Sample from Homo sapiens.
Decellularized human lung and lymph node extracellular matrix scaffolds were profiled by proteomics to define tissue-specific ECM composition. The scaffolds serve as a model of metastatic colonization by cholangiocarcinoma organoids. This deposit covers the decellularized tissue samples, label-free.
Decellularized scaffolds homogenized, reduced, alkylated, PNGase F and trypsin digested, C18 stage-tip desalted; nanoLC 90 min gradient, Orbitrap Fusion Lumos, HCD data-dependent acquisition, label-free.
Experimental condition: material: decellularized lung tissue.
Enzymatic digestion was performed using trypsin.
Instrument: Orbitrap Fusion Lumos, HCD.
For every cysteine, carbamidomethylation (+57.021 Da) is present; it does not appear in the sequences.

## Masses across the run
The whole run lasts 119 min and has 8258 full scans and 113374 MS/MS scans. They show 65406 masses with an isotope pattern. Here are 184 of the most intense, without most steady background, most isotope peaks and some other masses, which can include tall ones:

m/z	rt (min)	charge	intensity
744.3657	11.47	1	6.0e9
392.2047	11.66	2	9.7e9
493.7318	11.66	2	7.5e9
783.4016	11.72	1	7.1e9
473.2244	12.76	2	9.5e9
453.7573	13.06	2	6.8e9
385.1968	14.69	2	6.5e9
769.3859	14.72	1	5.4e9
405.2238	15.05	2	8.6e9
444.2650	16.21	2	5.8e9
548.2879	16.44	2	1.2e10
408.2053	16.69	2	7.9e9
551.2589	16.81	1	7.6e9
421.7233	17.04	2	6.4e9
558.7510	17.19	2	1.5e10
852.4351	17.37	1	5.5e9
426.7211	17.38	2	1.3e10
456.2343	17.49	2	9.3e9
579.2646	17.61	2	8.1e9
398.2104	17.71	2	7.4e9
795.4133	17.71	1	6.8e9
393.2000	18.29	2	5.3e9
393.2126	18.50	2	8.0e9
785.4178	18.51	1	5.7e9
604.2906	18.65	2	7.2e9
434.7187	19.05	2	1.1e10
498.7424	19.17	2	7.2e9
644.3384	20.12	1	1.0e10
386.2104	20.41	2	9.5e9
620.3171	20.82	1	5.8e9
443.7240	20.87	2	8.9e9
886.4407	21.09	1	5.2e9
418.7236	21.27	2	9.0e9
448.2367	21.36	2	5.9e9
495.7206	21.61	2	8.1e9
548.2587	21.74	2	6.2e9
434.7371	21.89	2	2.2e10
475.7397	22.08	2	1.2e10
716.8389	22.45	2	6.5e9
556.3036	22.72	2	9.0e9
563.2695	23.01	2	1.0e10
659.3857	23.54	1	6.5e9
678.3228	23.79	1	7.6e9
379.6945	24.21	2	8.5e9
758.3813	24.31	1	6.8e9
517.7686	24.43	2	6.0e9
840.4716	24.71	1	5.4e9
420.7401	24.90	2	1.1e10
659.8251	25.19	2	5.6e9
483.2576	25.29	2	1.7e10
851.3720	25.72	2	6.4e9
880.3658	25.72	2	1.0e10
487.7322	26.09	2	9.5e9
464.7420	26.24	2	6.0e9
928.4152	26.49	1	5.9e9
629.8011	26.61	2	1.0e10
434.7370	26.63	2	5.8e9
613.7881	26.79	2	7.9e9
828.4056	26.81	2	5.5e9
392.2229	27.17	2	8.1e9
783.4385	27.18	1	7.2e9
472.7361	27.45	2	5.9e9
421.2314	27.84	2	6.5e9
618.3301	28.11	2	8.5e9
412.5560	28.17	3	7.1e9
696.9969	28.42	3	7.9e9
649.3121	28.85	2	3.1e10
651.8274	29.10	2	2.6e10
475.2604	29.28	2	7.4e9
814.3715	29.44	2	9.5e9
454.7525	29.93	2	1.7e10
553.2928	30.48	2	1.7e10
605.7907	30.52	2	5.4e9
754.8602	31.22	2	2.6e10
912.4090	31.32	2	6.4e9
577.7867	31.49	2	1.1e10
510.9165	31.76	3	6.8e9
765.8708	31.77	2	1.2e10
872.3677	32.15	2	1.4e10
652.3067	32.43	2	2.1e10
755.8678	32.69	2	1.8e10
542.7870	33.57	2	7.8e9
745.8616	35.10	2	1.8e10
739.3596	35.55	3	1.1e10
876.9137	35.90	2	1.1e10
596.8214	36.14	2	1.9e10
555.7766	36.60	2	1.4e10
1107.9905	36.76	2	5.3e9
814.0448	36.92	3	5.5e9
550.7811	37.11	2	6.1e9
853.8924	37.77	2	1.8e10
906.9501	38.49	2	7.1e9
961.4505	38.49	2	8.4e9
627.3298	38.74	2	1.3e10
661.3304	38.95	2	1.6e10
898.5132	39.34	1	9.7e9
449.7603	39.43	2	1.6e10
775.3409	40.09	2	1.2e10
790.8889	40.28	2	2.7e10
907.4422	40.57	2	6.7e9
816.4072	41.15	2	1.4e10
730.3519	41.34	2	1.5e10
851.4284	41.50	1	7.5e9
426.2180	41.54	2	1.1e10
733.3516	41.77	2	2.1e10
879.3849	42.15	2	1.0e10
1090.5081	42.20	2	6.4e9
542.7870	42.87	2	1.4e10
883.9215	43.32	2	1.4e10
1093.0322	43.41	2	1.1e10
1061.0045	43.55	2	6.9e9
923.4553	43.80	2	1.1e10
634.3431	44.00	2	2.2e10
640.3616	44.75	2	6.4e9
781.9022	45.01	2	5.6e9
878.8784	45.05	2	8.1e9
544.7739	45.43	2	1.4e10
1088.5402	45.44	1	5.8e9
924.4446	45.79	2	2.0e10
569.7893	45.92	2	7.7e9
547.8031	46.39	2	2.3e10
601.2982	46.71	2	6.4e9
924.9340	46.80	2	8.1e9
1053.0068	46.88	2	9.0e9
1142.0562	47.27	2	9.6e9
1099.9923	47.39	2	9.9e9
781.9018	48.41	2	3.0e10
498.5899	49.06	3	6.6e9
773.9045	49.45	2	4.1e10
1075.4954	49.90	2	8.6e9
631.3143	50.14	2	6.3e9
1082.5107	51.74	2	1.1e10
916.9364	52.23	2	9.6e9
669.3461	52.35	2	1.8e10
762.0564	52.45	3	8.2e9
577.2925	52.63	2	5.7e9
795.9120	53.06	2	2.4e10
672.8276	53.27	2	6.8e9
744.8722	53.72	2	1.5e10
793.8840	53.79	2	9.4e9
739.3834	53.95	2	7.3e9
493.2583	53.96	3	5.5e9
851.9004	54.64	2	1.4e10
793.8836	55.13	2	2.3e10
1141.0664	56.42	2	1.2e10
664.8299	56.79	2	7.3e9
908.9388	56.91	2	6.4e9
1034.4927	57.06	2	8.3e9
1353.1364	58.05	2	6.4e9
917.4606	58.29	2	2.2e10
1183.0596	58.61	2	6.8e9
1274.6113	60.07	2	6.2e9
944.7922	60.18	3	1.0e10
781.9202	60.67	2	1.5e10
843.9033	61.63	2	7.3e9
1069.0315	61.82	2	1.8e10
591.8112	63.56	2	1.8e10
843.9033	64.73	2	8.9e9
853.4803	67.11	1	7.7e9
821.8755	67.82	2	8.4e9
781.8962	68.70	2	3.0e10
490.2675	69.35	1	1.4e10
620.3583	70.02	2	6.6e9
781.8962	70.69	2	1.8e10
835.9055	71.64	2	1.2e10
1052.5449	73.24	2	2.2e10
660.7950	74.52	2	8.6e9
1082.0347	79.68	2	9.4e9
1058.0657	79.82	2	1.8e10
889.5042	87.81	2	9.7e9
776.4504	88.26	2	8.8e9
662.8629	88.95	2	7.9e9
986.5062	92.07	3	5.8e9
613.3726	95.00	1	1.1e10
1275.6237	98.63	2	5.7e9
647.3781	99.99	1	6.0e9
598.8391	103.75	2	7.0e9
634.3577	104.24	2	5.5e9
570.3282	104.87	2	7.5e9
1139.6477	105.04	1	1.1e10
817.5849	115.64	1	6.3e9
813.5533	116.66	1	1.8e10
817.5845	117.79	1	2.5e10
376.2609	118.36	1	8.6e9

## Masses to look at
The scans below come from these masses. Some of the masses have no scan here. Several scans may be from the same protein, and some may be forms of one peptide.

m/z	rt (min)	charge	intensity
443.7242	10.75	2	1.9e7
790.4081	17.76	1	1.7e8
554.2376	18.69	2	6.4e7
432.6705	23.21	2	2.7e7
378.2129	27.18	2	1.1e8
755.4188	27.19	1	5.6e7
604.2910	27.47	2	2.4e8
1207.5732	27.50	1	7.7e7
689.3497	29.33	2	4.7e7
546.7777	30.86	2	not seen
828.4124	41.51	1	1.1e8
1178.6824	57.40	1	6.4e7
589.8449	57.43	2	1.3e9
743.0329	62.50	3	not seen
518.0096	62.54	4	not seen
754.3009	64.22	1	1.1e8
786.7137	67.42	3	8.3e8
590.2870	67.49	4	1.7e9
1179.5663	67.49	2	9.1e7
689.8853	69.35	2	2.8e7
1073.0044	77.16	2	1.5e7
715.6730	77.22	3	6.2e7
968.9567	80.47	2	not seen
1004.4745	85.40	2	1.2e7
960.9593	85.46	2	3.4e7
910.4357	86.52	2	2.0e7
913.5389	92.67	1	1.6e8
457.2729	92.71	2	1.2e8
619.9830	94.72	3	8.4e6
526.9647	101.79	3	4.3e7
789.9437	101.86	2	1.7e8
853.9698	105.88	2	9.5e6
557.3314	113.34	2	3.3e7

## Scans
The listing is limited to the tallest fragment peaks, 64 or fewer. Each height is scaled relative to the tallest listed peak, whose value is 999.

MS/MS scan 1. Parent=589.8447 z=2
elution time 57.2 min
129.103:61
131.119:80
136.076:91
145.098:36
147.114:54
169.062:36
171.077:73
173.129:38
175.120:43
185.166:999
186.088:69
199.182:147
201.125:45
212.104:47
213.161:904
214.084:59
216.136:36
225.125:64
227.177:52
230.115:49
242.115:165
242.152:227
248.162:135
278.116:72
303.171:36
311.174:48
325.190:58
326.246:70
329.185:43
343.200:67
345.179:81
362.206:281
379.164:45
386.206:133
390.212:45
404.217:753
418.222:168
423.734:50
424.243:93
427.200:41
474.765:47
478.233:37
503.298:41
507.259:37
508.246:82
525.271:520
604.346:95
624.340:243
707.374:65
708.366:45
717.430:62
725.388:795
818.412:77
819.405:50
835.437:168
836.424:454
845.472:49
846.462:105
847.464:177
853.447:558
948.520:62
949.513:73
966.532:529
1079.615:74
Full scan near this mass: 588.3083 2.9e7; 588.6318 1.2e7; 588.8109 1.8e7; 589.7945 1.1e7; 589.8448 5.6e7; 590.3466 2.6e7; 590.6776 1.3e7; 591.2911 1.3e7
Fragment matches: 147.114 -> y1 +K, 248.162 -> y2 +T, 362.206 -> y3 +N, 525.271 -> y4 +Y, 624.340 -> y5 +V, 725.388 -> y6 +T, 853.447 -> y7 +Q, 966.532 -> y8 +I, 1079.615 -> y9 +L, 213.161 -> b2 +VL, 326.246 -> b3 +I, 129.103 -> y1-H2O, 345.179 -> y3-NH3, 507.259 -> y4-H2O, 508.246 -> y4-NH3, 707.374 -> y6-H2O, 708.366 -> y6-NH3, 835.437 -> y7-H2O, 836.424 -> y7-NH3, 418.222 -> y7-H2O++, 948.520 -> y8-H2O, 949.513 -> y8-NH3, 474.765 -> y8-H2O++, 185.166 -> a2, 173.129 -> int. TV-CO, 199.182 -> int. LI-CO, 201.125 -> int. TV, 212.104 -> int. QT-H2O, 227.177 -> int. LI, 230.115 -> int. QT, 242.152 -> int. IQ, 278.116 -> int. YN, 311.174 -> int. QTV-H2O, 325.190 -> int. IQT-H2O, 329.185 -> int. QTV, 343.200 -> int. IQT, 379.164 -> int. YNT, 478.233 -> int. TVYN, 136.076 -> Y immonium
Rank 1: VLIQTVYNTK
Posterior probability: 99%
Could also be: none close
Protein: Basement membrane-specific heparan sulfate proteoglycan core protein (HSPG2, P98160)

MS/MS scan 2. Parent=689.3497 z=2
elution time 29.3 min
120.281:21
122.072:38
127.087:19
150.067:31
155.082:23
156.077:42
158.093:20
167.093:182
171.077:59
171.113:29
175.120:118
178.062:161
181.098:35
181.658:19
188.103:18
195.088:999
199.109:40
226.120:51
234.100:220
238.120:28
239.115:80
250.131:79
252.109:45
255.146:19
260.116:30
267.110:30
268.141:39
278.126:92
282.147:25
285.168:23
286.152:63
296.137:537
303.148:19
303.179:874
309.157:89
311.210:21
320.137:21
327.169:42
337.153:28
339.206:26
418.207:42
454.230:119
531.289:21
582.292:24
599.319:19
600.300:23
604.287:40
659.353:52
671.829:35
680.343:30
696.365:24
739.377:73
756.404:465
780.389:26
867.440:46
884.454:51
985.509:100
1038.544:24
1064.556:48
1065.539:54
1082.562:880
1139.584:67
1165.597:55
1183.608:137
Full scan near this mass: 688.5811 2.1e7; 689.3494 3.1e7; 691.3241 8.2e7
Fragment matches: 175.120 -> y1 +R, 303.179 -> y2 +Q, 418.207 -> y3 +N[+0.9840], 531.289 -> y4 +L, 659.353 -> y6 +GA, 756.404 -> y7 +P, 884.454 -> y8 +Q, 985.509 -> y9 +T, 1082.562 -> y10 +P, 1183.608 -> y11 +T, 195.088 -> b2 +GH, 296.137 -> b3 +T, 158.093 -> y1-NH3, 285.168 -> y2-H2O, 286.152 -> y2-NH3, 739.377 -> y7-NH3, 867.440 -> y8-NH3, 1064.556 -> y10-H2O, 1065.539 -> y10-NH3, 1165.597 -> y11-H2O, 278.126 -> b3-H2O, 604.287 -> b6-H2O, 167.093 -> a2, 268.141 -> a3, 680.343 -> parent-H2O++, 127.087 -> int. PG-CO, 155.082 -> int. PG, 171.113 -> int. TP-CO, 181.098 -> int. TP-H2O, 199.109 -> int. TP, 226.120 -> int. QP, 239.115 -> int. HT, 309.157 -> int. PTQ-H2O, 327.169 -> int. PTQ, 339.206 -> int. PGAL, 454.230 -> int. PGALN[+0.9840], 582.292 -> int. PGALN[+0.9840]Q
Rank 1: GHTPTQPGALN[+0.9840]QR
Posterior probability: 99%
Could also be: none close
Protein: Basement membrane-specific heparan sulfate proteoglycan core protein (HSPG2, P98160)

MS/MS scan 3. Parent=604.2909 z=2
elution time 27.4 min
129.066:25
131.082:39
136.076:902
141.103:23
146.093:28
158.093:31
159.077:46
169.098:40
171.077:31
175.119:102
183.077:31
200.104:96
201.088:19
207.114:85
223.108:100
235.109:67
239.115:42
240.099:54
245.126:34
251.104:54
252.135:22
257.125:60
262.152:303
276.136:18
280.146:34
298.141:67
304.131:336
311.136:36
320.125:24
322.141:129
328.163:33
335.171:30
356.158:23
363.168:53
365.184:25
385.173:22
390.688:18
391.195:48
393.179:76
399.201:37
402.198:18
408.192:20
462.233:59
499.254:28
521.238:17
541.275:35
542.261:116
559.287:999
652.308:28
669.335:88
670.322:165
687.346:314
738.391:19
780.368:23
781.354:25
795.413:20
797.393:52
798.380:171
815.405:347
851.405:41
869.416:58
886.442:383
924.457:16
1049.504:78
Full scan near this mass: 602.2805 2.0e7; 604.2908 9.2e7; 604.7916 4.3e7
Fragment matches: 175.119 -> y1 +R, 262.152 -> y2 +S, 391.195 -> y3 +E, 462.233 -> y4 +A, 559.287 -> y5 +P, 280.146 -> y5++, 687.346 -> y6 +Q, 815.405 -> y7 +Q, 886.442 -> y8 +A, 1049.504 -> y9 +Y, 159.077 -> b2 +AS, 322.141 -> b3 +Y, 393.179 -> b4 +A, 521.238 -> b5 +Q, 158.093 -> y1-NH3, 245.126 -> y2-NH3, 541.275 -> y5-H2O, 542.261 -> y5-NH3, 669.335 -> y6-H2O, 670.322 -> y6-NH3, 335.171 -> y6-H2O++, 797.393 -> y7-H2O, 798.380 -> y7-NH3, 399.201 -> y7-H2O++, 869.416 -> y8-NH3, 304.131 -> b3-H2O, 131.082 -> a2, 365.184 -> a4, 141.103 -> int. PA-CO, 169.098 -> int. PA, 183.077 -> int. AE-H2O, 200.104 -> int. AQ, 201.088 -> int. AE, 207.114 -> int. YA-CO, 223.108 -> int. SY-CO, 235.109 -> int. YA, 251.104 -> int. SY, 257.125 -> int. QQ, 298.141 -> int. PAE, 328.163 -> int. AQQ, 363.168 -> int. YAQ, 385.173 -> int. PAES, 136.076 -> Y immonium
Rank 1: ASYAQQPAESR
Posterior probability: 99%
Could also be: none close
Protein: Basement membrane-specific heparan sulfate proteoglycan core protein (HSPG2, P98160)

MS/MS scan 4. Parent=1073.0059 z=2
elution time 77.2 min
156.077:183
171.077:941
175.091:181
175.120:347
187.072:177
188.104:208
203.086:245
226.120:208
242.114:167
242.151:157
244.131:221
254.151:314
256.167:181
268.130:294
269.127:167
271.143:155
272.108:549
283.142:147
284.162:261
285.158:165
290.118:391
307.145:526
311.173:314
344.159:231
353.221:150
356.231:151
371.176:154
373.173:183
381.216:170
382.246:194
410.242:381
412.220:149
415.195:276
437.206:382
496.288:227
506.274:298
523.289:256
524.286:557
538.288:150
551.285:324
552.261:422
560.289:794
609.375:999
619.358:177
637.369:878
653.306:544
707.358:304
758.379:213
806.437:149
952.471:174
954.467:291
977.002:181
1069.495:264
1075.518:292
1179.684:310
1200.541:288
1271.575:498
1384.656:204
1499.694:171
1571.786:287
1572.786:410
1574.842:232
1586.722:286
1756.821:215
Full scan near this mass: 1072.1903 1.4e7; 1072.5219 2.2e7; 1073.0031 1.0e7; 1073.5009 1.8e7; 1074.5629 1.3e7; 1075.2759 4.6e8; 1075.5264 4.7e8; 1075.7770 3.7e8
Fragment matches: 156.077 -> y1 +H, 344.159 -> y3 +TS, 415.195 -> y4 +A, 552.261 -> y5 +H, 653.306 -> y6 +T, 954.467 -> y9 +TTV, 1069.495 -> y10 +D, 1200.541 -> y11 +M, 1271.575 -> y12 +A, 1384.656 -> y13 +I, 1499.694 -> y14 +D, 1586.722 -> y15 +S, 1756.821 -> y17 +GL, 203.086 -> b2 +MA, 290.118 -> b3 +S, 272.108 -> b3-H2O, 371.176 -> b4-H2O, 175.091 -> a2, 226.120 -> int. SVG-H2O, 244.131 -> int. SVG, 373.173 -> int. GLSD
Rank 1: MASVGLSDIAMDTTVTHATSH
Posterior probability: 99%
Could also be: none close
Protein: Basement membrane-specific heparan sulfate proteoglycan core protein (HSPG2, P98160)

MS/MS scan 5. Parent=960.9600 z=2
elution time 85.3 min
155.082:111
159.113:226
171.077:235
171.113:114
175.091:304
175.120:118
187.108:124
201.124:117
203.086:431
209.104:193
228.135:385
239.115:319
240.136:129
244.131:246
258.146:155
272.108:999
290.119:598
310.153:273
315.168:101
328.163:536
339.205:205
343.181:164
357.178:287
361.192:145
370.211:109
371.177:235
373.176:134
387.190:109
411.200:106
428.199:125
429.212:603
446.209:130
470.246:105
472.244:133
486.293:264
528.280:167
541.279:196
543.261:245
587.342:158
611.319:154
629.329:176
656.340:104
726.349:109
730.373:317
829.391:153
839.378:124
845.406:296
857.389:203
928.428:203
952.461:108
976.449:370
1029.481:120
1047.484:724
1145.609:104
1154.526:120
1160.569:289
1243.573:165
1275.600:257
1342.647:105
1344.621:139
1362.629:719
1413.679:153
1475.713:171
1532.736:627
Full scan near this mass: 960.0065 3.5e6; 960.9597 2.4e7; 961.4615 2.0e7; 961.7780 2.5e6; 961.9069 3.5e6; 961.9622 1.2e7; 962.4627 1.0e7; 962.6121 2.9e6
Against scan 4, this peptide measures about 224.09 Da lighter. Recurring here: scan 4's b2 and b3. Moved by the same mass: scan 4's y5 to 328.163 (y3 here), y6 to 429.212 (y4 here), y9 to 730.373 (y7 here), y10 to 845.406 (y8 here), y11 to 976.449 (y9 here).
Fragment matches: 328.163 -> y3 +HAT, 429.212 -> y4 +T, 528.280 -> y5 +V, 629.329 -> y6 +T, 730.373 -> y7 +T, 845.406 -> y8 +D, 976.449 -> y9 +M, 1047.484 -> y10 +A, 1160.569 -> y11 +I, 1275.600 -> y12 +D, 1362.629 -> y13 +S, 1475.713 -> y14 +L, 1532.736 -> y15 +G, 203.086 -> b2 +MA, 290.119 -> b3 +S, 446.209 -> b5 +VG, 310.153 -> y3-H2O, 411.200 -> y4-H2O, 611.319 -> y6-H2O, 1029.481 -> y10-H2O, 1344.621 -> y13-H2O, 272.108 -> b3-H2O, 371.177 -> b4-H2O, 428.199 -> b5-H2O, 541.279 -> b6-H2O, 175.091 -> a2, 159.113 -> int. SV-CO, 171.113 -> int. GL, 187.108 -> int. SV, 201.124 -> int. LS, 209.104 -> int. HA, 239.115 -> int. TH, 240.136 -> int. ASV-H2O, 244.131 -> int. SVG, 258.146 -> int. ASV, 315.168 -> int. ASVG, 373.176 -> int. GLSD, 387.190 -> int. SDIA
Rank 1: MASVGLSDIAMDTTVTHAT
Posterior probability: 99%
Could also be: none close
Protein: Basement membrane-specific heparan sulfate proteoglycan core protein (HSPG2, P98160)

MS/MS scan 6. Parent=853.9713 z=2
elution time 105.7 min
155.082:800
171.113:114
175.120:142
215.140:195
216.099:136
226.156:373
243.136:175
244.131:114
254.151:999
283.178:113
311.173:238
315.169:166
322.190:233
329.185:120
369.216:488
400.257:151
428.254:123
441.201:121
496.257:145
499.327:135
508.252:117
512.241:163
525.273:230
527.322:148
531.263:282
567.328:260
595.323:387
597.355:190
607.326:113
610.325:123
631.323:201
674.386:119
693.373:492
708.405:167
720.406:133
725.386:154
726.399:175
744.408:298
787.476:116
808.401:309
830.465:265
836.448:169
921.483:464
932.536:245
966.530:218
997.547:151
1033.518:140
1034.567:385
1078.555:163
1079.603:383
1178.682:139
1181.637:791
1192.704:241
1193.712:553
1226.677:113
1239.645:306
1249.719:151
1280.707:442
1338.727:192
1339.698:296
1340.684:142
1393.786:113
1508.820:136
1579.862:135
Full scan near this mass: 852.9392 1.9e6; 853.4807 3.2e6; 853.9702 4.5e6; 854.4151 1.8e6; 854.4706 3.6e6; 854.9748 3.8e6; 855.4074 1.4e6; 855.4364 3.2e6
Against scan 1, this peptide measures about 528.25 Da heavier. The peaks in common include that scan's y4, y6 and y8.
Fragment matches: 525.273 -> y4, 725.386 -> y6 +TV, 966.530 -> y8 +IQ, 1178.682 -> y10 +VL, 1249.719 -> y11 +A, 216.099 -> b2 +QS, 329.185 -> b3 +L, 311.173 -> b3-H2O, 441.201 -> b4-NH3, 512.241 -> b5-NH3, 610.325 -> b6-H2O
Rank 1: QSLEAVLIQTVYNTK
Posterior probability: 90%
Could also be: none close
Protein: Basement membrane-specific heparan sulfate proteoglycan core protein (HSPG2, P98160)

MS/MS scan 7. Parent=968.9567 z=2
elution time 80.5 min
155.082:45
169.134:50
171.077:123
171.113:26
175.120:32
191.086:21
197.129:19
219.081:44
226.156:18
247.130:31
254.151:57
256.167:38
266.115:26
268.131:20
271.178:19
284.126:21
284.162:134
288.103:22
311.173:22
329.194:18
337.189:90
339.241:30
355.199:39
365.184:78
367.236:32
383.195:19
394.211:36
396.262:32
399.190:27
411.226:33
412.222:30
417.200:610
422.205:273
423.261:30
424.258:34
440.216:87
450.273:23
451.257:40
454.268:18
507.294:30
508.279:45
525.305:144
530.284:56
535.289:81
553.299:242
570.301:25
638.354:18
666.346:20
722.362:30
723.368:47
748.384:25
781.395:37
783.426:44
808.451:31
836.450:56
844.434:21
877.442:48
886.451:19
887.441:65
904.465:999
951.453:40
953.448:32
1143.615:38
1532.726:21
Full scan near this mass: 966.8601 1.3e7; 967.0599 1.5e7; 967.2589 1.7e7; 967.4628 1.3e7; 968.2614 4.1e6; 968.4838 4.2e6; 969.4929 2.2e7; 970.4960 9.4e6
Fragment matches: 1532.726 -> y15, 219.081 -> b2 +M[+15.9949]A, 155.082 -> b2-CH4SO, 288.103 -> b3-H2O, 191.086 -> a2
Rank 1: M[+15.9949]ASVGLSDIAMDTTVTHAT
Posterior probability: 50%
Could also be: none close
Protein: Basement membrane-specific heparan sulfate proteoglycan core protein (HSPG2, P98160), if the peptide is right

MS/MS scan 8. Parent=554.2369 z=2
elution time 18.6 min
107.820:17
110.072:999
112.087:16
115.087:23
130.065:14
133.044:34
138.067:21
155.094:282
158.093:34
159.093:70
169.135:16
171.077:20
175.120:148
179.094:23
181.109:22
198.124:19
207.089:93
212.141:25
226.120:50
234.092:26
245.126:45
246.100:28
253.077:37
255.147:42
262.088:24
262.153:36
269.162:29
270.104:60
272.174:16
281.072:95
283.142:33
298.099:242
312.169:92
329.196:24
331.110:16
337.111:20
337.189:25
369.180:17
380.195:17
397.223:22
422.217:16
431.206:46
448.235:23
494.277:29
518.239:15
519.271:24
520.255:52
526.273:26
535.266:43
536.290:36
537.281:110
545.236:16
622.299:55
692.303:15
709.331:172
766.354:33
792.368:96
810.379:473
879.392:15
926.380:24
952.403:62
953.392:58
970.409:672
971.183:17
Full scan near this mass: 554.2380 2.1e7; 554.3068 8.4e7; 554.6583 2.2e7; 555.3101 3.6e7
Fragment matches: 175.120 -> y1 +R, 262.153 -> y2 +S, 448.235 -> y3 +W, 535.266 -> y4 +S, 622.299 -> y5 +S, 709.331 -> y6 +S, 810.379 -> y7 +T, 970.409 -> y8 +C, 298.099 -> b2 +HC, 158.093 -> y1-NH3, 245.126 -> y2-NH3, 431.206 -> y3-NH3, 518.239 -> y4-NH3, 692.303 -> y6-NH3, 792.368 -> y7-H2O, 952.403 -> y8-H2O, 953.392 -> y8-NH3, 270.104 -> a2, 545.236 -> parent-H2O++, 234.092 -> int. CT-CO, 262.088 -> int. CT, 110.072 -> H immonium, 112.087 -> R-NH3 immonium, 133.044 -> C(cam) immonium, 159.093 -> W immonium
Rank 1: HCTSSSWSR
Posterior probability: 99%
Could also be: none close
Protein: Basement membrane-specific heparan sulfate proteoglycan core protein (HSPG2, P98160)

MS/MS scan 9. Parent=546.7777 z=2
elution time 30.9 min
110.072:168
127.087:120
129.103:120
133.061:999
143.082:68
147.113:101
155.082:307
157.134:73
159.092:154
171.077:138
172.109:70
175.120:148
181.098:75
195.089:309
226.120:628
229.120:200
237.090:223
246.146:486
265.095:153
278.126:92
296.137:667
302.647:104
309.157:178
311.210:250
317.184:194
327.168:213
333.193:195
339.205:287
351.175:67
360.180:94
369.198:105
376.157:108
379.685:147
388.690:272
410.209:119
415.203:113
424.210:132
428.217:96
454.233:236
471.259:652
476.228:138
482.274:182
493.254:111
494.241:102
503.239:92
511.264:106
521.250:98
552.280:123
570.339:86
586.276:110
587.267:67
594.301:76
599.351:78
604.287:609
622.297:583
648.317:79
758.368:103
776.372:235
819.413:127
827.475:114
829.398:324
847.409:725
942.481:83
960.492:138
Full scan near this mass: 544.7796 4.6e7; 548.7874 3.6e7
Against scan 2, the neutral mass is about 285.14 Da lighter. Recurring here: scan 2's b2 and b3. Moved by the same mass: that scan's y3 to 133.061 (y1 here), y4 to 246.146 (y2 here), y7 to 471.259 (y5 here).
Fragment matches: 133.061 -> y1 +N, 246.146 -> y2 +L, 317.184 -> y3 +A, 471.259 -> y5 +PG, 195.089 -> b2 +GH, 296.137 -> b3 +T, 494.241 -> b5 +PT, 622.297 -> b6 +Q, 360.180 -> b7++ +P, 776.372 -> b8 +G, 388.690 -> b8++, 847.409 -> b9 +A, 424.210 -> b9++, 960.492 -> b10 +L, 229.120 -> y2-NH3, 454.233 -> y5-NH3, 278.126 -> b3-H2O, 476.228 -> b5-H2O, 604.287 -> b6-H2O, 302.647 -> b6-H2O++, 351.175 -> b7-H2O++, 758.368 -> b8-H2O, 379.685 -> b8-H2O++, 829.398 -> b9-H2O, 415.203 -> b9-H2O++, 942.481 -> b10-H2O, 594.301 -> a6, 819.413 -> a9, 127.087 -> int. PG-CO, 155.082 -> int. PG, 226.120 -> int. QP, 309.157 -> int. PTQ-H2O, 327.168 -> int. PTQ, 339.205 -> int. PGAL, 428.217 -> int. TPTQ, 552.280 -> int. PTQPGA, 110.072 -> H immonium
Rank 1: GHTPTQPGALN
Posterior probability: 99%
Could also be: none close
Protein: Basement membrane-specific heparan sulfate proteoglycan core protein (HSPG2, P98160)

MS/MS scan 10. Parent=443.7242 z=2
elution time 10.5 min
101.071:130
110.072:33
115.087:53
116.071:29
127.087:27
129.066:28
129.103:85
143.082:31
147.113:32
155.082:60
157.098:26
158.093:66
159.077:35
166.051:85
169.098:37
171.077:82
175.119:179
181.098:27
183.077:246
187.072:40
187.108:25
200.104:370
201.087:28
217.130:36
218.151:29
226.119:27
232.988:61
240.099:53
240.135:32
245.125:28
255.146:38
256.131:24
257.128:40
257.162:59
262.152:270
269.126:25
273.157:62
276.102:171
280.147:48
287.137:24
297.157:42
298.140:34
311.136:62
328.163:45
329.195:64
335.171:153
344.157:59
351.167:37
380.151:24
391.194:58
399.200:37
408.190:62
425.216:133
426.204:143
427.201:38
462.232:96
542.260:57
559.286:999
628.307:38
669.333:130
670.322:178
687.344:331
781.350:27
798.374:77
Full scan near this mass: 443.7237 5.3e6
Against scan 3, this peptide measures about 321.13 Da lighter. Recurring here: that scan's y1, y2, y3, y4, y5, y5++ and y6. Shifted by that mass: scan 3's b5 to 200.104 (b2 here).
Fragment matches: 175.119 -> y1 +R, 262.152 -> y2 +S, 391.194 -> y3 +E, 462.232 -> y4 +A, 559.286 -> y5 +P, 280.147 -> y5++, 687.344 -> y6 +Q, 200.104 -> b2 +AQ, 328.163 -> b3 +Q, 425.216 -> b4 +P, 158.093 -> y1-NH3, 245.125 -> y2-NH3, 542.260 -> y5-NH3, 669.333 -> y6-H2O, 670.322 -> y6-NH3, 335.171 -> y6-H2O++, 798.374 -> y7-NH3, 399.200 -> y7-H2O++, 183.077 -> b2-NH3, 311.136 -> b3-NH3, 408.190 -> b4-NH3, 169.098 -> int. PA, 201.087 -> int. AE, 226.119 -> int. QP, 257.128 -> int. QQ, 297.157 -> int. QPA, 298.140 -> int. PAE, 101.071 -> Q immonium
Rank 1: AQQPAESR
Posterior probability: 99%
Could also be: none close
Protein: Basement membrane-specific heparan sulfate proteoglycan core protein (HSPG2, P98160)

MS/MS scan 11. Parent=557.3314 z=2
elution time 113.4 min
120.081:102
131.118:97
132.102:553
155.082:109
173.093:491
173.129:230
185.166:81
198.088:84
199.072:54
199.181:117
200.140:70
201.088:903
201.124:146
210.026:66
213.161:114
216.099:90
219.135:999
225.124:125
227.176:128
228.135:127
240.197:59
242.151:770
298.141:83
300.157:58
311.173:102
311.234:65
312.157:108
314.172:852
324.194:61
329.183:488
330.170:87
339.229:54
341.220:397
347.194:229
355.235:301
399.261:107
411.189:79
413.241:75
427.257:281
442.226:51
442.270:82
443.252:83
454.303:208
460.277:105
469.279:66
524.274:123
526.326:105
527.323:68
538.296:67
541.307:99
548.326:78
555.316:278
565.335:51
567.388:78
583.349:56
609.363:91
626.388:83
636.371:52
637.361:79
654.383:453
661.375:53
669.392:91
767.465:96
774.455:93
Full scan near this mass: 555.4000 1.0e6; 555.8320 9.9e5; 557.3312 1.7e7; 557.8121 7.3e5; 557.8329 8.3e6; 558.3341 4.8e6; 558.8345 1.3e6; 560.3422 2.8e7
Fragment matches: 132.102 -> y1 +L, 219.135 -> y2 +S, 347.194 -> y3 +Q, 460.277 -> y4 +L, 201.088 -> b2 +AE, 314.172 -> b3 +L, 427.257 -> b4 +L, 555.316 -> b5 +Q, 654.383 -> b6 +V, 767.465 -> b7 +L, 201.124 -> y2-H2O, 329.183 -> y3-H2O, 330.170 -> y3-NH3, 442.270 -> y4-H2O, 443.252 -> y4-NH3, 669.392 -> y6-H2O, 636.371 -> b6-H2O, 637.361 -> b6-NH3, 173.093 -> a2, 399.261 -> a4, 527.323 -> a5, 626.388 -> a6, 548.326 -> parent-H2O++, 185.166 -> int. VL-CO, 198.088 -> int. QS-H2O, 199.181 -> int. LL-CO, 200.140 -> int. QV-CO, 213.161 -> int. VL, 216.099 -> int. QS, 227.176 -> int. LL, 228.135 -> int. QV, 242.151 -> int. LQ, 341.220 -> int. LQV, 355.235 -> int. LLQ, 454.303 -> int. LLQV, 469.279 -> int. QVLQ
Rank 1: AELLQVLQSL
Posterior probability: 99%
Could also be: none close
Protein: Basement membrane-specific heparan sulfate proteoglycan core protein (HSPG2, P98160)

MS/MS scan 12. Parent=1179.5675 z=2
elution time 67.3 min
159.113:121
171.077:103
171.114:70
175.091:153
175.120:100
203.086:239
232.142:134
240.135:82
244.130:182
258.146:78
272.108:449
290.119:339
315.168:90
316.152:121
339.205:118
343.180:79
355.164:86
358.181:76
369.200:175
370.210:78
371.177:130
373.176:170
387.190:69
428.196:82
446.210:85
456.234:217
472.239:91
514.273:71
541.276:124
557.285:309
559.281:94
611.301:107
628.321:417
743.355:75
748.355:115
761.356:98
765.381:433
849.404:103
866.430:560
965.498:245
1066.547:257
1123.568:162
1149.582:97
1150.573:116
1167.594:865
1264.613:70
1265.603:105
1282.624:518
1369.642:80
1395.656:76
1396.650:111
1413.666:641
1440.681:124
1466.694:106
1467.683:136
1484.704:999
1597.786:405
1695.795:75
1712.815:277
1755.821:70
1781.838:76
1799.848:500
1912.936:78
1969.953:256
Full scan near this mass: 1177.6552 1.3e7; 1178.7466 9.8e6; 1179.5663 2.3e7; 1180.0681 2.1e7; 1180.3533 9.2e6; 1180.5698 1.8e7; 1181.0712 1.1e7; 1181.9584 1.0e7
Compared with scan 4, the neutral mass is about 213.12 Da heavier. The peaks in common include that scan's b2 and b3. Moved by the same mass: that scan's y1 to 369.200 (y3 here), y3 to 557.285 (y5 here), y4 to 628.321 (y6 here), y5 to 765.381 (y7 here), y6 to 866.430 (y8 here).
Fragment matches: 175.120 -> y1 +R, 232.142 -> y2 +G, 369.200 -> y3 +H, 456.234 -> y4 +S, 557.285 -> y5 +T, 628.321 -> y6 +A, 765.381 -> y7 +H, 866.430 -> y8 +T, 965.498 -> y9 +V, 1066.547 -> y10 +T, 1167.594 -> y11 +T, 1282.624 -> y12 +D, 1413.666 -> y13 +M, 1484.704 -> y14 +A, 1597.786 -> y15 +I, 1712.815 -> y16 +D, 1799.848 -> y17 +S, 1912.936 -> y18 +L, 1969.953 -> y19 +G, 203.086 -> b2 +MA, 290.119 -> b3 +S, 446.210 -> b5 +VG, 761.356 -> b8 +LSD, 748.355 -> y7-NH3, 849.404 -> y8-NH3, 1149.582 -> y11-H2O, 1150.573 -> y11-NH3, 1264.613 -> y12-H2O, 1265.603 -> y12-NH3, 1395.656 -> y13-H2O, 1396.650 -> y13-NH3, 1466.694 -> y14-H2O, 1467.683 -> y14-NH3, 1695.795 -> y16-NH3, 1781.838 -> y17-H2O, 272.108 -> b3-H2O, 371.177 -> b4-H2O, 428.196 -> b5-H2O, 175.091 -> a2, 171.114 -> int. GL, 240.135 -> int. ASV-H2O, 244.130 -> int. SVG, 258.146 -> int. ASV, 315.168 -> int. ASVG, 316.152 -> int. LSD, 373.176 -> int. GLSD, 387.190 -> int. SDIA
Rank 1: MASVGLSDIAMDTTVTHATSHGR
Posterior probability: 99%
Could also be: none close
Protein: Basement membrane-specific heparan sulfate proteoglycan core protein (HSPG2, P98160)

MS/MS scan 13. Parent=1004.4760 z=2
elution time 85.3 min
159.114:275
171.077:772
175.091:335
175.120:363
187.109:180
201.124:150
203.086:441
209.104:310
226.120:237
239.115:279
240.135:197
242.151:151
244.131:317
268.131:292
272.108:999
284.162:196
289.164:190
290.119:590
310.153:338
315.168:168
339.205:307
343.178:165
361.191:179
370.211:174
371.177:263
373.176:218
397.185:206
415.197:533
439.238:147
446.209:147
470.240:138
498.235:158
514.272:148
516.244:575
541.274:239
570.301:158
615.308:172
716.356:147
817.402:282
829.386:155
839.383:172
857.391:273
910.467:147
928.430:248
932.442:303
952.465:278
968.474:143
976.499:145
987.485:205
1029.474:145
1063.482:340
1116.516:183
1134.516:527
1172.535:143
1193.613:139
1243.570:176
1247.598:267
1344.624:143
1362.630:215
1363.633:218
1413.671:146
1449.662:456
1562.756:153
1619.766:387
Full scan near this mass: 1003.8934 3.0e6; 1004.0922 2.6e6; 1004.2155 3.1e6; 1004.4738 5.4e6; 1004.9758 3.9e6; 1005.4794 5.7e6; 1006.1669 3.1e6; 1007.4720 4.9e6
Compared with scan 5, the neutral mass is about 87.03 Da heavier. Shared peaks include that scan's b2, b3 and b5. Shifted by that mass: scan 5's y3 to 415.197 (y4 here), y4 to 516.244 (y5 here), y5 to 615.308 (y6 here), y6 to 716.356 (y7 here), y7 to 817.402 (y8 here).
Fragment matches: 415.197 -> y4, 516.244 -> y5 +T, 615.308 -> y6 +V, 716.356 -> y7 +T, 817.402 -> y8 +T, 932.442 -> y9 +D, 1063.482 -> y10 +M, 1134.516 -> y11 +A, 1247.598 -> y12 +I, 1362.630 -> y13 +D, 1449.662 -> y14 +S, 1562.756 -> y15 +L, 1619.766 -> y16 +G, 203.086 -> b2 +MA, 290.119 -> b3 +S, 446.209 -> b5 +VG, 397.185 -> y4-H2O, 498.235 -> y5-H2O, 1116.516 -> y11-H2O, 1344.624 -> y13-H2O, 272.108 -> b3-H2O, 371.177 -> b4-H2O, 175.091 -> a2, 159.114 -> int. SV-CO, 187.109 -> int. SV, 201.124 -> int. LS, 209.104 -> int. HA, 226.120 -> int. SVG-H2O, 239.115 -> int. TH, 244.131 -> int. SVG, 310.153 -> int. THA, 315.168 -> int. ASVG, 373.176 -> int. GLSD, 1363.633 -> y13 isotope
Rank 1: MASVGLSDIAMDTTVTHATS
Posterior probability: 99%
Could also be: none close
Protein: Basement membrane-specific heparan sulfate proteoglycan core protein (HSPG2, P98160)

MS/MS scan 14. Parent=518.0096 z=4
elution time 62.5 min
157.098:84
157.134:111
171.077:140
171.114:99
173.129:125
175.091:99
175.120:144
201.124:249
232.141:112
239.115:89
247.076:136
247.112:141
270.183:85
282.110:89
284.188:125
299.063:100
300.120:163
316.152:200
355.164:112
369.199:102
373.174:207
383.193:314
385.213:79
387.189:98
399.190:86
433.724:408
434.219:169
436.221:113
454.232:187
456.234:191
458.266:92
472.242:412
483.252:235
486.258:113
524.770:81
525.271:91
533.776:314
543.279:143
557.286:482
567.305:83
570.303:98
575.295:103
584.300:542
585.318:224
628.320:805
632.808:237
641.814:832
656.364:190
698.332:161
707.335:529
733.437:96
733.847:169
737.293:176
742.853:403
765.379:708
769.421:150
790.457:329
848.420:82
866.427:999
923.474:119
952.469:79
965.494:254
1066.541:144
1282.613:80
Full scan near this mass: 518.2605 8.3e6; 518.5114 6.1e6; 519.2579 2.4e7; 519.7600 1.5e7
Compared with scan 12, this peptide measures about 289.11 Da lighter. The peaks in common include that scan's y4, y5, y6, y7, y8, y9, y10 and y12. Shifted by that mass: that scan's b5 to 157.098 (b2 here), b8 to 472.242 (b5 here).
Fragment matches: 175.120 -> y1 +R, 232.141 -> y2 +G, 369.199 -> y3 +H, 456.234 -> y4 +S, 557.286 -> y5 +T, 628.320 -> y6 +A, 765.379 -> y7 +H, 383.193 -> y7++, 866.427 -> y8 +T, 965.494 -> y9 +V, 483.252 -> y9++, 1066.541 -> y10 +T, 533.776 -> y10++, 584.300 -> y11++ +T, 1282.613 -> y12 +D, 641.814 -> y12++, 707.335 -> y13++ +M, 742.853 -> y14++ +A, 157.098 -> b2 +VG, 270.183 -> b3 +L, 472.242 -> b5 +SD, 656.364 -> b7 +IA, 848.420 -> y8-H2O, 524.770 -> y10-H2O++, 575.295 -> y11-H2O++, 632.808 -> y12-H2O++, 698.332 -> y13-H2O++, 733.847 -> y14-H2O++, 454.232 -> b5-H2O, 171.114 -> int. GL, 173.129 -> int. LS-CO, 201.124 -> int. LS, 239.115 -> int. TH, 247.076 -> int. MD, 316.152 -> int. LSD, 373.174 -> int. GLSD, 387.189 -> int. SDIA, 525.271 -> y10-H2O++ isotope
Rank 1: VGLSDIAMDTTVTHATSHGR
Posterior probability: 99%
Could also be: none close
Protein: Basement membrane-specific heparan sulfate proteoglycan core protein (HSPG2, P98160)

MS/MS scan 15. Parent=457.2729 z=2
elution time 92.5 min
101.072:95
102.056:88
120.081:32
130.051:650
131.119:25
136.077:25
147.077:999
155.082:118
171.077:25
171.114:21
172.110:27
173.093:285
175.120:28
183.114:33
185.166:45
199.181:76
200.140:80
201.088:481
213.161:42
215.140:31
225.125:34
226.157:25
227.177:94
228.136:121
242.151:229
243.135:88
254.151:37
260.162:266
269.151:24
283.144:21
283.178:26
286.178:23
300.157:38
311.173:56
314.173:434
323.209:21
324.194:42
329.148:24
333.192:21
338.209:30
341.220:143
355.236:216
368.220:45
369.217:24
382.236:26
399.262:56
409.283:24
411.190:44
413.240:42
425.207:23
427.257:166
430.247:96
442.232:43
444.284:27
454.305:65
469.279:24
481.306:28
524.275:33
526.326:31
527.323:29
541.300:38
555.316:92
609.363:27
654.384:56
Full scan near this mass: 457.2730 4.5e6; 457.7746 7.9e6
Relative to scan 11, the neutral mass is about 200.12 Da lighter. Shared peaks include that scan's b2, b3, b4, b5 and b6. Shifted by that mass: that scan's y3 to 147.077 (y1 here), y4 to 260.162 (y2 here).
Fragment matches: 147.077 -> y1 +Q, 260.162 -> y2 +L, 201.088 -> b2 +AE, 314.173 -> b3 +L, 427.257 -> b4 +L, 555.316 -> b5 +Q, 654.384 -> b6 +V, 130.051 -> y1-NH3, 242.151 -> y2-H2O, 243.135 -> y2-NH3, 341.220 -> y3-H2O, 469.279 -> y4-H2O, 173.093 -> a2, 286.178 -> a3, 399.262 -> a4, 527.323 -> a5, 185.166 -> int. VL-CO, 199.181 -> int. LL-CO, 200.140 -> int. QV-CO, 213.161 -> int. VL, 227.177 -> int. LL, 228.136 -> int. QV, 355.236 -> int. LLQ, 454.305 -> int. LLQV, 101.072 -> Q immonium, 102.056 -> E immonium
Rank 1: AELLQVLQ
Posterior probability: 99%
Could also be: none close
Protein: Basement membrane-specific heparan sulfate proteoglycan core protein (HSPG2, P98160)

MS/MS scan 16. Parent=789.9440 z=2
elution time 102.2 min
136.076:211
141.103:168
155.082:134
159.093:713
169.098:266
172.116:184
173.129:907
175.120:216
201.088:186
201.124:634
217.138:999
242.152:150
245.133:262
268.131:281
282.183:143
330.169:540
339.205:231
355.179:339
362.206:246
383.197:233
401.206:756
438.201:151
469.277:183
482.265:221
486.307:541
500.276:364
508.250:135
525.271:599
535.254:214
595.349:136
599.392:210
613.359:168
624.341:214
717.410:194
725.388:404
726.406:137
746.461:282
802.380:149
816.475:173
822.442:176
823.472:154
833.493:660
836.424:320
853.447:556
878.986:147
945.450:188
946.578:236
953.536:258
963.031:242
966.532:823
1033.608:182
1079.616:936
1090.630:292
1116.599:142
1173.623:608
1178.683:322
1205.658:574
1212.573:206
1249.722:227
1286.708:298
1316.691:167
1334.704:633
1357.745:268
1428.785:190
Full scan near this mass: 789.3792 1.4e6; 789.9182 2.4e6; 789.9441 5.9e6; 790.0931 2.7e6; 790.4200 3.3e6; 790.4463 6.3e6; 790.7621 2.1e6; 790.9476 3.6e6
Relative to scan 6, the neutral mass is about 128.05 Da lighter. Shared peaks include scan 6's y4, y6, y8, y10 and y11. Moved by the same mass: scan 6's b3 to 201.124 (b2 here).
Fragment matches: 362.206 -> y3 +NTK, 525.271 -> y4 +Y, 624.341 -> y5 +V, 725.388 -> y6 +T, 853.447 -> y7 +Q, 966.532 -> y8 +I, 1079.616 -> y9 +L, 1178.683 -> y10 +V, 1249.722 -> y11 +A, 201.124 -> b2 +SL, 330.169 -> b3 +E, 401.206 -> b4 +A, 500.276 -> b5 +V, 613.359 -> b6 +L, 836.424 -> y7-NH3, 383.197 -> b4-H2O, 482.265 -> b5-H2O, 595.349 -> b6-H2O, 173.129 -> a2, 201.088 -> int. EA, 242.152 -> int. IQ, 136.076 -> Y immonium
Rank 1: SLEAVLIQTVYNTK
Posterior probability: 99%
Could also be: none close
Protein: Basement membrane-specific heparan sulfate proteoglycan core protein (HSPG2, P98160)

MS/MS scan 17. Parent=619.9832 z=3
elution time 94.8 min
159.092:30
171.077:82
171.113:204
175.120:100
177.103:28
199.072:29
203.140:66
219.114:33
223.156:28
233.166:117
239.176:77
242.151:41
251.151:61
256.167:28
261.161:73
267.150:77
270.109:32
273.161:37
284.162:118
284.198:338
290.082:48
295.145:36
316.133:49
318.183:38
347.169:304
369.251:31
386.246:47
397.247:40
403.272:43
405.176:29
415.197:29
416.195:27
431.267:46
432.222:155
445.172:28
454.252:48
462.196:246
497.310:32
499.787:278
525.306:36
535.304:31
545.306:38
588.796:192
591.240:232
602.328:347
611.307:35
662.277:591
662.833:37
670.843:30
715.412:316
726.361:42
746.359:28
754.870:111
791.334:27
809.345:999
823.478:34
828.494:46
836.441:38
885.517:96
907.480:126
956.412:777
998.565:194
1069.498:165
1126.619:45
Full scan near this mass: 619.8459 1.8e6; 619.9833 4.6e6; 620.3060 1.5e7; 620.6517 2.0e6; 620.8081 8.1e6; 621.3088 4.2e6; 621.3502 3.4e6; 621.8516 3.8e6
Fragment matches: 203.140 -> y2 +AL, 251.151 -> b2 +HL, 836.441 -> b7, 907.480 -> b8 +A, 588.796 -> b11++ +PGD, 726.361 -> b13++ +FQ, 754.870 -> b14++ +G, 746.359 -> b14-NH3++, 223.156 -> a2
Rank 1: HLISTHFAPGDFQGFAL
Posterior probability: 90%
Could also be: none close
Protein: Basement membrane-specific heparan sulfate proteoglycan core protein (HSPG2, P98160)

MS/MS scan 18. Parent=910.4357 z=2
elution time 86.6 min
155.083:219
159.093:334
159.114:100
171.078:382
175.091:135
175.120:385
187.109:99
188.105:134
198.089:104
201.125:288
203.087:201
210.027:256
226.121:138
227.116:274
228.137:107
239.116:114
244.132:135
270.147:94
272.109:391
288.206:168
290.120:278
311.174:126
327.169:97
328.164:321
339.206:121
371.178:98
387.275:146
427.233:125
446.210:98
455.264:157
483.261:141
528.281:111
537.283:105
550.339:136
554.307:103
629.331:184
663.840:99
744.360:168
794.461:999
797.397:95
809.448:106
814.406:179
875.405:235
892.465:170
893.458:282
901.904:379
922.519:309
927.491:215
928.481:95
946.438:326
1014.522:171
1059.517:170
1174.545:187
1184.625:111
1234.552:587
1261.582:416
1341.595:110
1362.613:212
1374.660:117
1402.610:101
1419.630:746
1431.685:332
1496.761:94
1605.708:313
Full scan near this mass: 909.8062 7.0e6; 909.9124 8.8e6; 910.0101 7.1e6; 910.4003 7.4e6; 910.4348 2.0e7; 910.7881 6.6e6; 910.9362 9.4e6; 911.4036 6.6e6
Compared with scan 5, the neutral mass is about 101.05 Da lighter. Recurring here: that scan's b2, b3 and b5. Shifted by that mass: that scan's y3 to 227.116 (y2 here), y4 to 328.164 (y3 here), y5 to 427.233 (y4 here), y6 to 528.281 (y5 here), y7 to 629.331 (y6 here).
Fragment matches: 227.116 -> y2 +HA, 328.164 -> y3 +T, 427.233 -> y4 +V, 528.281 -> y5 +T, 629.331 -> y6 +T, 744.360 -> y7 +D, 875.405 -> y8 +M, 946.438 -> y9 +A, 1059.517 -> y10 +I, 1174.545 -> y11 +D, 1261.582 -> y12 +S, 1374.660 -> y13 +L, 1431.685 -> y14 +G, 203.087 -> b2 +MA, 290.120 -> b3 +S, 446.210 -> b5 +VG, 272.109 -> b3-H2O, 371.178 -> b4-H2O, 175.091 -> a2, 226.121 -> int. SVG-H2O, 244.132 -> int. SVG
Rank 1: MASVGLSDIAMDTTVTHA
Posterior probability: 99%
Could also be: none close
Protein: Basement membrane-specific heparan sulfate proteoglycan core protein (HSPG2, P98160)

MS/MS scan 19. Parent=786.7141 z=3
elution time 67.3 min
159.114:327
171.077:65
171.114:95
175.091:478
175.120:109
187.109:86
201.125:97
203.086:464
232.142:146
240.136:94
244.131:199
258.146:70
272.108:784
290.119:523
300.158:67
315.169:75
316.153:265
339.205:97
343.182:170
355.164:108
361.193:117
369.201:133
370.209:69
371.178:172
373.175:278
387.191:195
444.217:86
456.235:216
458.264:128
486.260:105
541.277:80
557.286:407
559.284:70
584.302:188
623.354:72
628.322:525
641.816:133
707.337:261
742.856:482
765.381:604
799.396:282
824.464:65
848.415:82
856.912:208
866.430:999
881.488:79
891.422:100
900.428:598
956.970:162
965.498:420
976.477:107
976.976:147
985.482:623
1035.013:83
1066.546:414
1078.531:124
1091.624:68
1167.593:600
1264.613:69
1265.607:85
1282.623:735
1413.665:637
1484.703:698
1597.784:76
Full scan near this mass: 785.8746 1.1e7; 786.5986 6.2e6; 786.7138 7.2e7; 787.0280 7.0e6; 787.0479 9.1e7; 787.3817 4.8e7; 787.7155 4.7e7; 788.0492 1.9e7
The same neutral mass as scan 12, at another charge and at about the same time. The peaks in common include scan 12's y8, y9, y10, y11, y12, y13, y14 and y15.
Fragment matches: 175.120 -> y1 +R, 232.142 -> y2 +G, 369.201 -> y3 +H, 456.235 -> y4 +S, 557.286 -> y5 +T, 628.322 -> y6 +A, 765.381 -> y7 +H, 866.430 -> y8 +T, 965.498 -> y9 +V, 1066.546 -> y10 +T, 1167.593 -> y11 +T, 584.302 -> y11++, 1282.623 -> y12 +D, 641.816 -> y12++, 1413.665 -> y13 +M, 707.337 -> y13++, 1484.703 -> y14 +A, 742.856 -> y14++, 1597.784 -> y15 +I, 799.396 -> y15++, 856.912 -> y16++ +D, 900.428 -> y17++ +S, 956.970 -> y18++ +L, 985.482 -> y19++ +G, 1035.013 -> y20++ +V, 1078.531 -> y21++ +S, 203.086 -> b2 +MA, 290.119 -> b3 +S, 848.415 -> y8-H2O, 1264.613 -> y12-H2O, 1265.607 -> y12-NH3, 891.422 -> y17-H2O++, 976.477 -> y19-H2O++, 976.976 -> y19-NH3++, 272.108 -> b3-H2O, 371.178 -> b4-H2O, 175.091 -> a2, 159.114 -> int. SV-CO, 171.114 -> int. GL, 187.109 -> int. SV, 201.125 -> int. LS, 240.136 -> int. ASV-H2O, 244.131 -> int. SVG, 258.146 -> int. ASV, 300.158 -> int. DIA, 315.169 -> int. ASVG, 316.153 -> int. LSD, 373.175 -> int. GLSD, 387.191 -> int. SDIA
Rank 1: MASVGLSDIAMDTTVTHATSHGR
Posterior probability: 99%
Could also be: none close
Protein: Basement membrane-specific heparan sulfate proteoglycan core protein (HSPG2, P98160)

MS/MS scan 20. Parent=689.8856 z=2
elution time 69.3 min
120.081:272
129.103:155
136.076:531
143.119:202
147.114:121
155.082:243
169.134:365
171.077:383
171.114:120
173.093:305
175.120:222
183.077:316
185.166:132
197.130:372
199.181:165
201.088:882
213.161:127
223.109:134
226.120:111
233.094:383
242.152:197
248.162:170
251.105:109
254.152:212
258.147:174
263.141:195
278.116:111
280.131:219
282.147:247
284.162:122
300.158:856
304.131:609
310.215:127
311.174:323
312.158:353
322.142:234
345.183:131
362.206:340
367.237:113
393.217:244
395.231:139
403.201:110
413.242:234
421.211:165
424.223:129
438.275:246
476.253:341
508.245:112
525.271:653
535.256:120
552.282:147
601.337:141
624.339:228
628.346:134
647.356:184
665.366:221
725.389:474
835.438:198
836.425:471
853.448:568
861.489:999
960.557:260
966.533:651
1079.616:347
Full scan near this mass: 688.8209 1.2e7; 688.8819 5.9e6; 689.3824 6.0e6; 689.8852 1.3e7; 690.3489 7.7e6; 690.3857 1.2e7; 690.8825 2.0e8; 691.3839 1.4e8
Against scan 1, the neutral mass is about 200.08 Da heavier. The peaks in common include that scan's y2, y3, y4, y5, y6, y7, y8 and y9. Shifted by that mass: scan 1's b2 to 413.242 (b4 here).
Fragment matches: 147.114 -> y1 +K, 248.162 -> y2 +T, 362.206 -> y3 +N, 525.271 -> y4 +Y, 624.339 -> y5 +V, 725.389 -> y6 +T, 853.448 -> y7 +Q, 966.533 -> y8 +I, 1079.616 -> y9 +L, 201.088 -> b2 +EA, 300.158 -> b3 +V, 413.242 -> b4 +L, 129.103 -> y1-H2O, 345.183 -> y3-NH3, 508.245 -> y4-NH3, 835.438 -> y7-H2O, 836.425 -> y7-NH3, 183.077 -> b2-H2O, 282.147 -> b3-H2O, 395.231 -> b4-H2O, 173.093 -> a2, 143.119 -> int. AV-CO, 171.114 -> int. AV, 185.166 -> int. VL-CO, 213.161 -> int. VL, 242.152 -> int. IQ, 263.141 -> int. VY, 278.116 -> int. YN, 136.076 -> Y immonium
Rank 1: EAVLIQTVYNTK
Posterior probability: 99%
Could also be: none close
Protein: Basement membrane-specific heparan sulfate proteoglycan core protein (HSPG2, P98160)

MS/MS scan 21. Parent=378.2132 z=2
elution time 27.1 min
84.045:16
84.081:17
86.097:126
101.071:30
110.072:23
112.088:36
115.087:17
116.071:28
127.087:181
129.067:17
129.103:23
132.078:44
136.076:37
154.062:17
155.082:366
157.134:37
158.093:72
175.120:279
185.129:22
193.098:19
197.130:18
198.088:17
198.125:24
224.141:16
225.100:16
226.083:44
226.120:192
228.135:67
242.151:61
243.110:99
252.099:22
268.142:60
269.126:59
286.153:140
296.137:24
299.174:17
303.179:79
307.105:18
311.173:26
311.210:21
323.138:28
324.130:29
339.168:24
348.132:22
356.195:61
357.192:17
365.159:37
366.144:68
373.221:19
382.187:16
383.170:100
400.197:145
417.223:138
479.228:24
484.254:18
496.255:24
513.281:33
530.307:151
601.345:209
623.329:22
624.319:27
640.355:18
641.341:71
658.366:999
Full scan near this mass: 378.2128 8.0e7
Fragment matches: 175.120 -> y1 +R, 303.179 -> y2 +Q, 417.223 -> y3 +N, 530.307 -> y4 +L, 601.345 -> y5 +A, 658.366 -> y6 +G, 155.082 -> b2 +PG, 226.120 -> b3 +A, 158.093 -> y1-NH3, 286.153 -> y2-NH3, 400.197 -> y3-NH3, 513.281 -> y4-NH3, 641.341 -> y6-NH3, 127.087 -> a2, 198.125 -> a3, 129.067 -> int. GA, 157.134 -> int. AL-CO, 185.129 -> int. AL, 228.135 -> int. LN, 242.151 -> int. GAL, 243.110 -> int. NQ, 299.174 -> int. ALN, 356.195 -> int. LNQ, 84.045 -> Q-NH3 immonium, 86.097 -> L/I immonium, 101.071 -> Q immonium, 112.088 -> R-NH3 immonium
Rank 1: PGALNQR
Posterior probability: 99%
Could also be: none close
Protein: Basement membrane-specific heparan sulfate proteoglycan core protein (HSPG2, P98160)

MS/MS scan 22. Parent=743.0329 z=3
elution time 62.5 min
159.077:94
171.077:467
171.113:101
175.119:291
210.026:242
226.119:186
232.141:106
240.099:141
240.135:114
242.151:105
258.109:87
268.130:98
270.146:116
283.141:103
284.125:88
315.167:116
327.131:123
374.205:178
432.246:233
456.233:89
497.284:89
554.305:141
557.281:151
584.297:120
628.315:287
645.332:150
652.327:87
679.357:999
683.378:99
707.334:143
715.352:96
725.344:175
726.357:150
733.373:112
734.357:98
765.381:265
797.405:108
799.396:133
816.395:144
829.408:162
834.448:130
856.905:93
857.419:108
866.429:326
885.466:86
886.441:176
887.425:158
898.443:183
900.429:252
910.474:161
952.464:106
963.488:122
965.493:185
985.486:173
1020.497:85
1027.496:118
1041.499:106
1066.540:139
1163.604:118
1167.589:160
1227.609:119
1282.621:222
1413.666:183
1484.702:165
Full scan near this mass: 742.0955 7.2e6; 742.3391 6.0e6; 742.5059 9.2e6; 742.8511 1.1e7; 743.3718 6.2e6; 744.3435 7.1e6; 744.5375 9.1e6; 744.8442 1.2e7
Relative to scan 12, this peptide measures about 131.04 Da lighter. The peaks in common include scan 12's y7, y8, y9, y10, y11, y12, y13 and y14. Shifted by that mass: scan 12's b3 to 159.077 (b2 here), b5 to 315.167 (b4 here).
Fragment matches: 175.119 -> y1 +R, 232.141 -> y2 +G, 456.233 -> y4 +SH, 557.281 -> y5 +T, 628.315 -> y6 +A, 765.381 -> y7 +H, 866.429 -> y8 +T, 965.493 -> y9 +V, 1066.540 -> y10 +T, 1167.589 -> y11 +T, 584.297 -> y11++, 1282.621 -> y12 +D, 1413.666 -> y13 +M, 707.334 -> y13++, 1484.702 -> y14 +A, 799.396 -> y15++ +I, 856.905 -> y16++ +D, 900.429 -> y17++ +S, 985.486 -> y19++ +GL, 159.077 -> b2 +AS, 315.167 -> b4 +VG, 886.441 -> b18++, 240.135 -> b3-H2O
Rank 1: ASVGLSDIAMDTTVTHATSHGR
Posterior probability: 99%
Could also be: none close
Protein: Basement membrane-specific heparan sulfate proteoglycan core protein (HSPG2, P98160)

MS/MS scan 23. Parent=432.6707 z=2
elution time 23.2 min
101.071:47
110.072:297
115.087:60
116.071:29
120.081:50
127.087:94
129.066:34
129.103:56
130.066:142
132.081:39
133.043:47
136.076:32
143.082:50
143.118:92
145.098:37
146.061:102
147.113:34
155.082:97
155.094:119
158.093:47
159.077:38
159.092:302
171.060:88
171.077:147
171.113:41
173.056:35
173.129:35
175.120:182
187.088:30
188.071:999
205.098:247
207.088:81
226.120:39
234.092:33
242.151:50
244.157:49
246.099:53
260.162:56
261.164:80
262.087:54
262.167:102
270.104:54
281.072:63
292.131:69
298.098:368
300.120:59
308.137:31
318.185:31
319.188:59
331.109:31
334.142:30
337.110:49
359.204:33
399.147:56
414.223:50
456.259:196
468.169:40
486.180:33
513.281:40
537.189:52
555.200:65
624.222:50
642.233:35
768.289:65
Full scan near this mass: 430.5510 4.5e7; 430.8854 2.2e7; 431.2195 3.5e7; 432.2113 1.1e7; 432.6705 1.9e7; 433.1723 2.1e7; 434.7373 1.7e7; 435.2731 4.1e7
Compared with scan 8, this peptide measures about 243.13 Da lighter. Shared peaks include scan 8's b2. Moved by the same mass: that scan's y3 to 205.098 (y1 here), y4 to 292.131 (y2 here).
Fragment matches: 205.098 -> y1 +W, 292.131 -> y2 +S, 298.098 -> b2 +HC, 399.147 -> b3 +T, 486.180 -> b4 +S, 187.088 -> y1-H2O, 468.169 -> b4-H2O, 555.200 -> b5-H2O, 642.233 -> b6-H2O, 270.104 -> a2, 110.072 -> H immonium, 133.043 -> C(cam) immonium, 159.092 -> W immonium
Rank 1: HCTSSSW
Posterior probability: 98%
Could also be: none close
Protein: Basement membrane-specific heparan sulfate proteoglycan core protein (HSPG2, P98160)

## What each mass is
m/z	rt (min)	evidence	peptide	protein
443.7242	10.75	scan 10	AQQPAESR	HSPG2
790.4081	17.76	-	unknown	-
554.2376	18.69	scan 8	HCTSSSWSR	HSPG2
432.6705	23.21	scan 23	HCTSSSW	HSPG2
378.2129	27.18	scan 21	PGALNQR	HSPG2
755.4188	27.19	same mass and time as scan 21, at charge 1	PGALNQR	HSPG2
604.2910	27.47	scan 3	ASYAQQPAESR	HSPG2
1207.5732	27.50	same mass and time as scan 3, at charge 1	ASYAQQPAESR	HSPG2
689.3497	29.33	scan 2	GHTPTQPGALN[+0.9840]QR	HSPG2
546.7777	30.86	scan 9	GHTPTQPGALN	HSPG2
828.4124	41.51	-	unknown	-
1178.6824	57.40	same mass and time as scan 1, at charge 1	VLIQTVYNTK	HSPG2
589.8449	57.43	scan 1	VLIQTVYNTK	HSPG2
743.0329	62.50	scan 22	ASVGLSDIAMDTTVTHATSHGR	HSPG2
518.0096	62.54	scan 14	VGLSDIAMDTTVTHATSHGR	HSPG2
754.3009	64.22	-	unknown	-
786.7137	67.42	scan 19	MASVGLSDIAMDTTVTHATSHGR	HSPG2
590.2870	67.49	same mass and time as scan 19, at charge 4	MASVGLSDIAMDTTVTHATSHGR	HSPG2
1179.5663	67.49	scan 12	MASVGLSDIAMDTTVTHATSHGR	HSPG2
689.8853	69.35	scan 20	EAVLIQTVYNTK	HSPG2
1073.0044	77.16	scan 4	MASVGLSDIAMDTTVTHATSH	HSPG2
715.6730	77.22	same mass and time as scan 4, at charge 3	MASVGLSDIAMDTTVTHATSH	HSPG2
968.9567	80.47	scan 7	M[+15.9949]ASVGLSDIAMDTTVTHAT (only a guess)	HSPG2, if the peptide is right
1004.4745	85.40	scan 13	MASVGLSDIAMDTTVTHATS	HSPG2
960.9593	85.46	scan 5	MASVGLSDIAMDTTVTHAT	HSPG2
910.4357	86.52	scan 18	MASVGLSDIAMDTTVTHA	HSPG2
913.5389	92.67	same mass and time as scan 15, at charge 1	AELLQVLQ	HSPG2
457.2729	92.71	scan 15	AELLQVLQ	HSPG2
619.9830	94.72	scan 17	HLISTHFAPGDFQGFAL	HSPG2
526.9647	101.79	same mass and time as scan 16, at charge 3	SLEAVLIQTVYNTK	HSPG2
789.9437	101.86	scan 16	SLEAVLIQTVYNTK	HSPG2
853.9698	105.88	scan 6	QSLEAVLIQTVYNTK	HSPG2
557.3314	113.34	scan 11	AELLQVLQSL	HSPG2

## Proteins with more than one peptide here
- Scans 1, 2, 3, 4, 5, 6, 8, 9, 10, 11, 12, 13, 14, 15, 16, 17, 18, 19, 20, 21, 22 and 23: 21 peptides of Basement membrane-specific heparan sulfate proteoglycan core protein (HSPG2, P98160). These scans cover residues 648-660, 680-724, 932-940, 1091-1101 and 1342-1358 of its 4391 residues. Scan 7 may belong here too.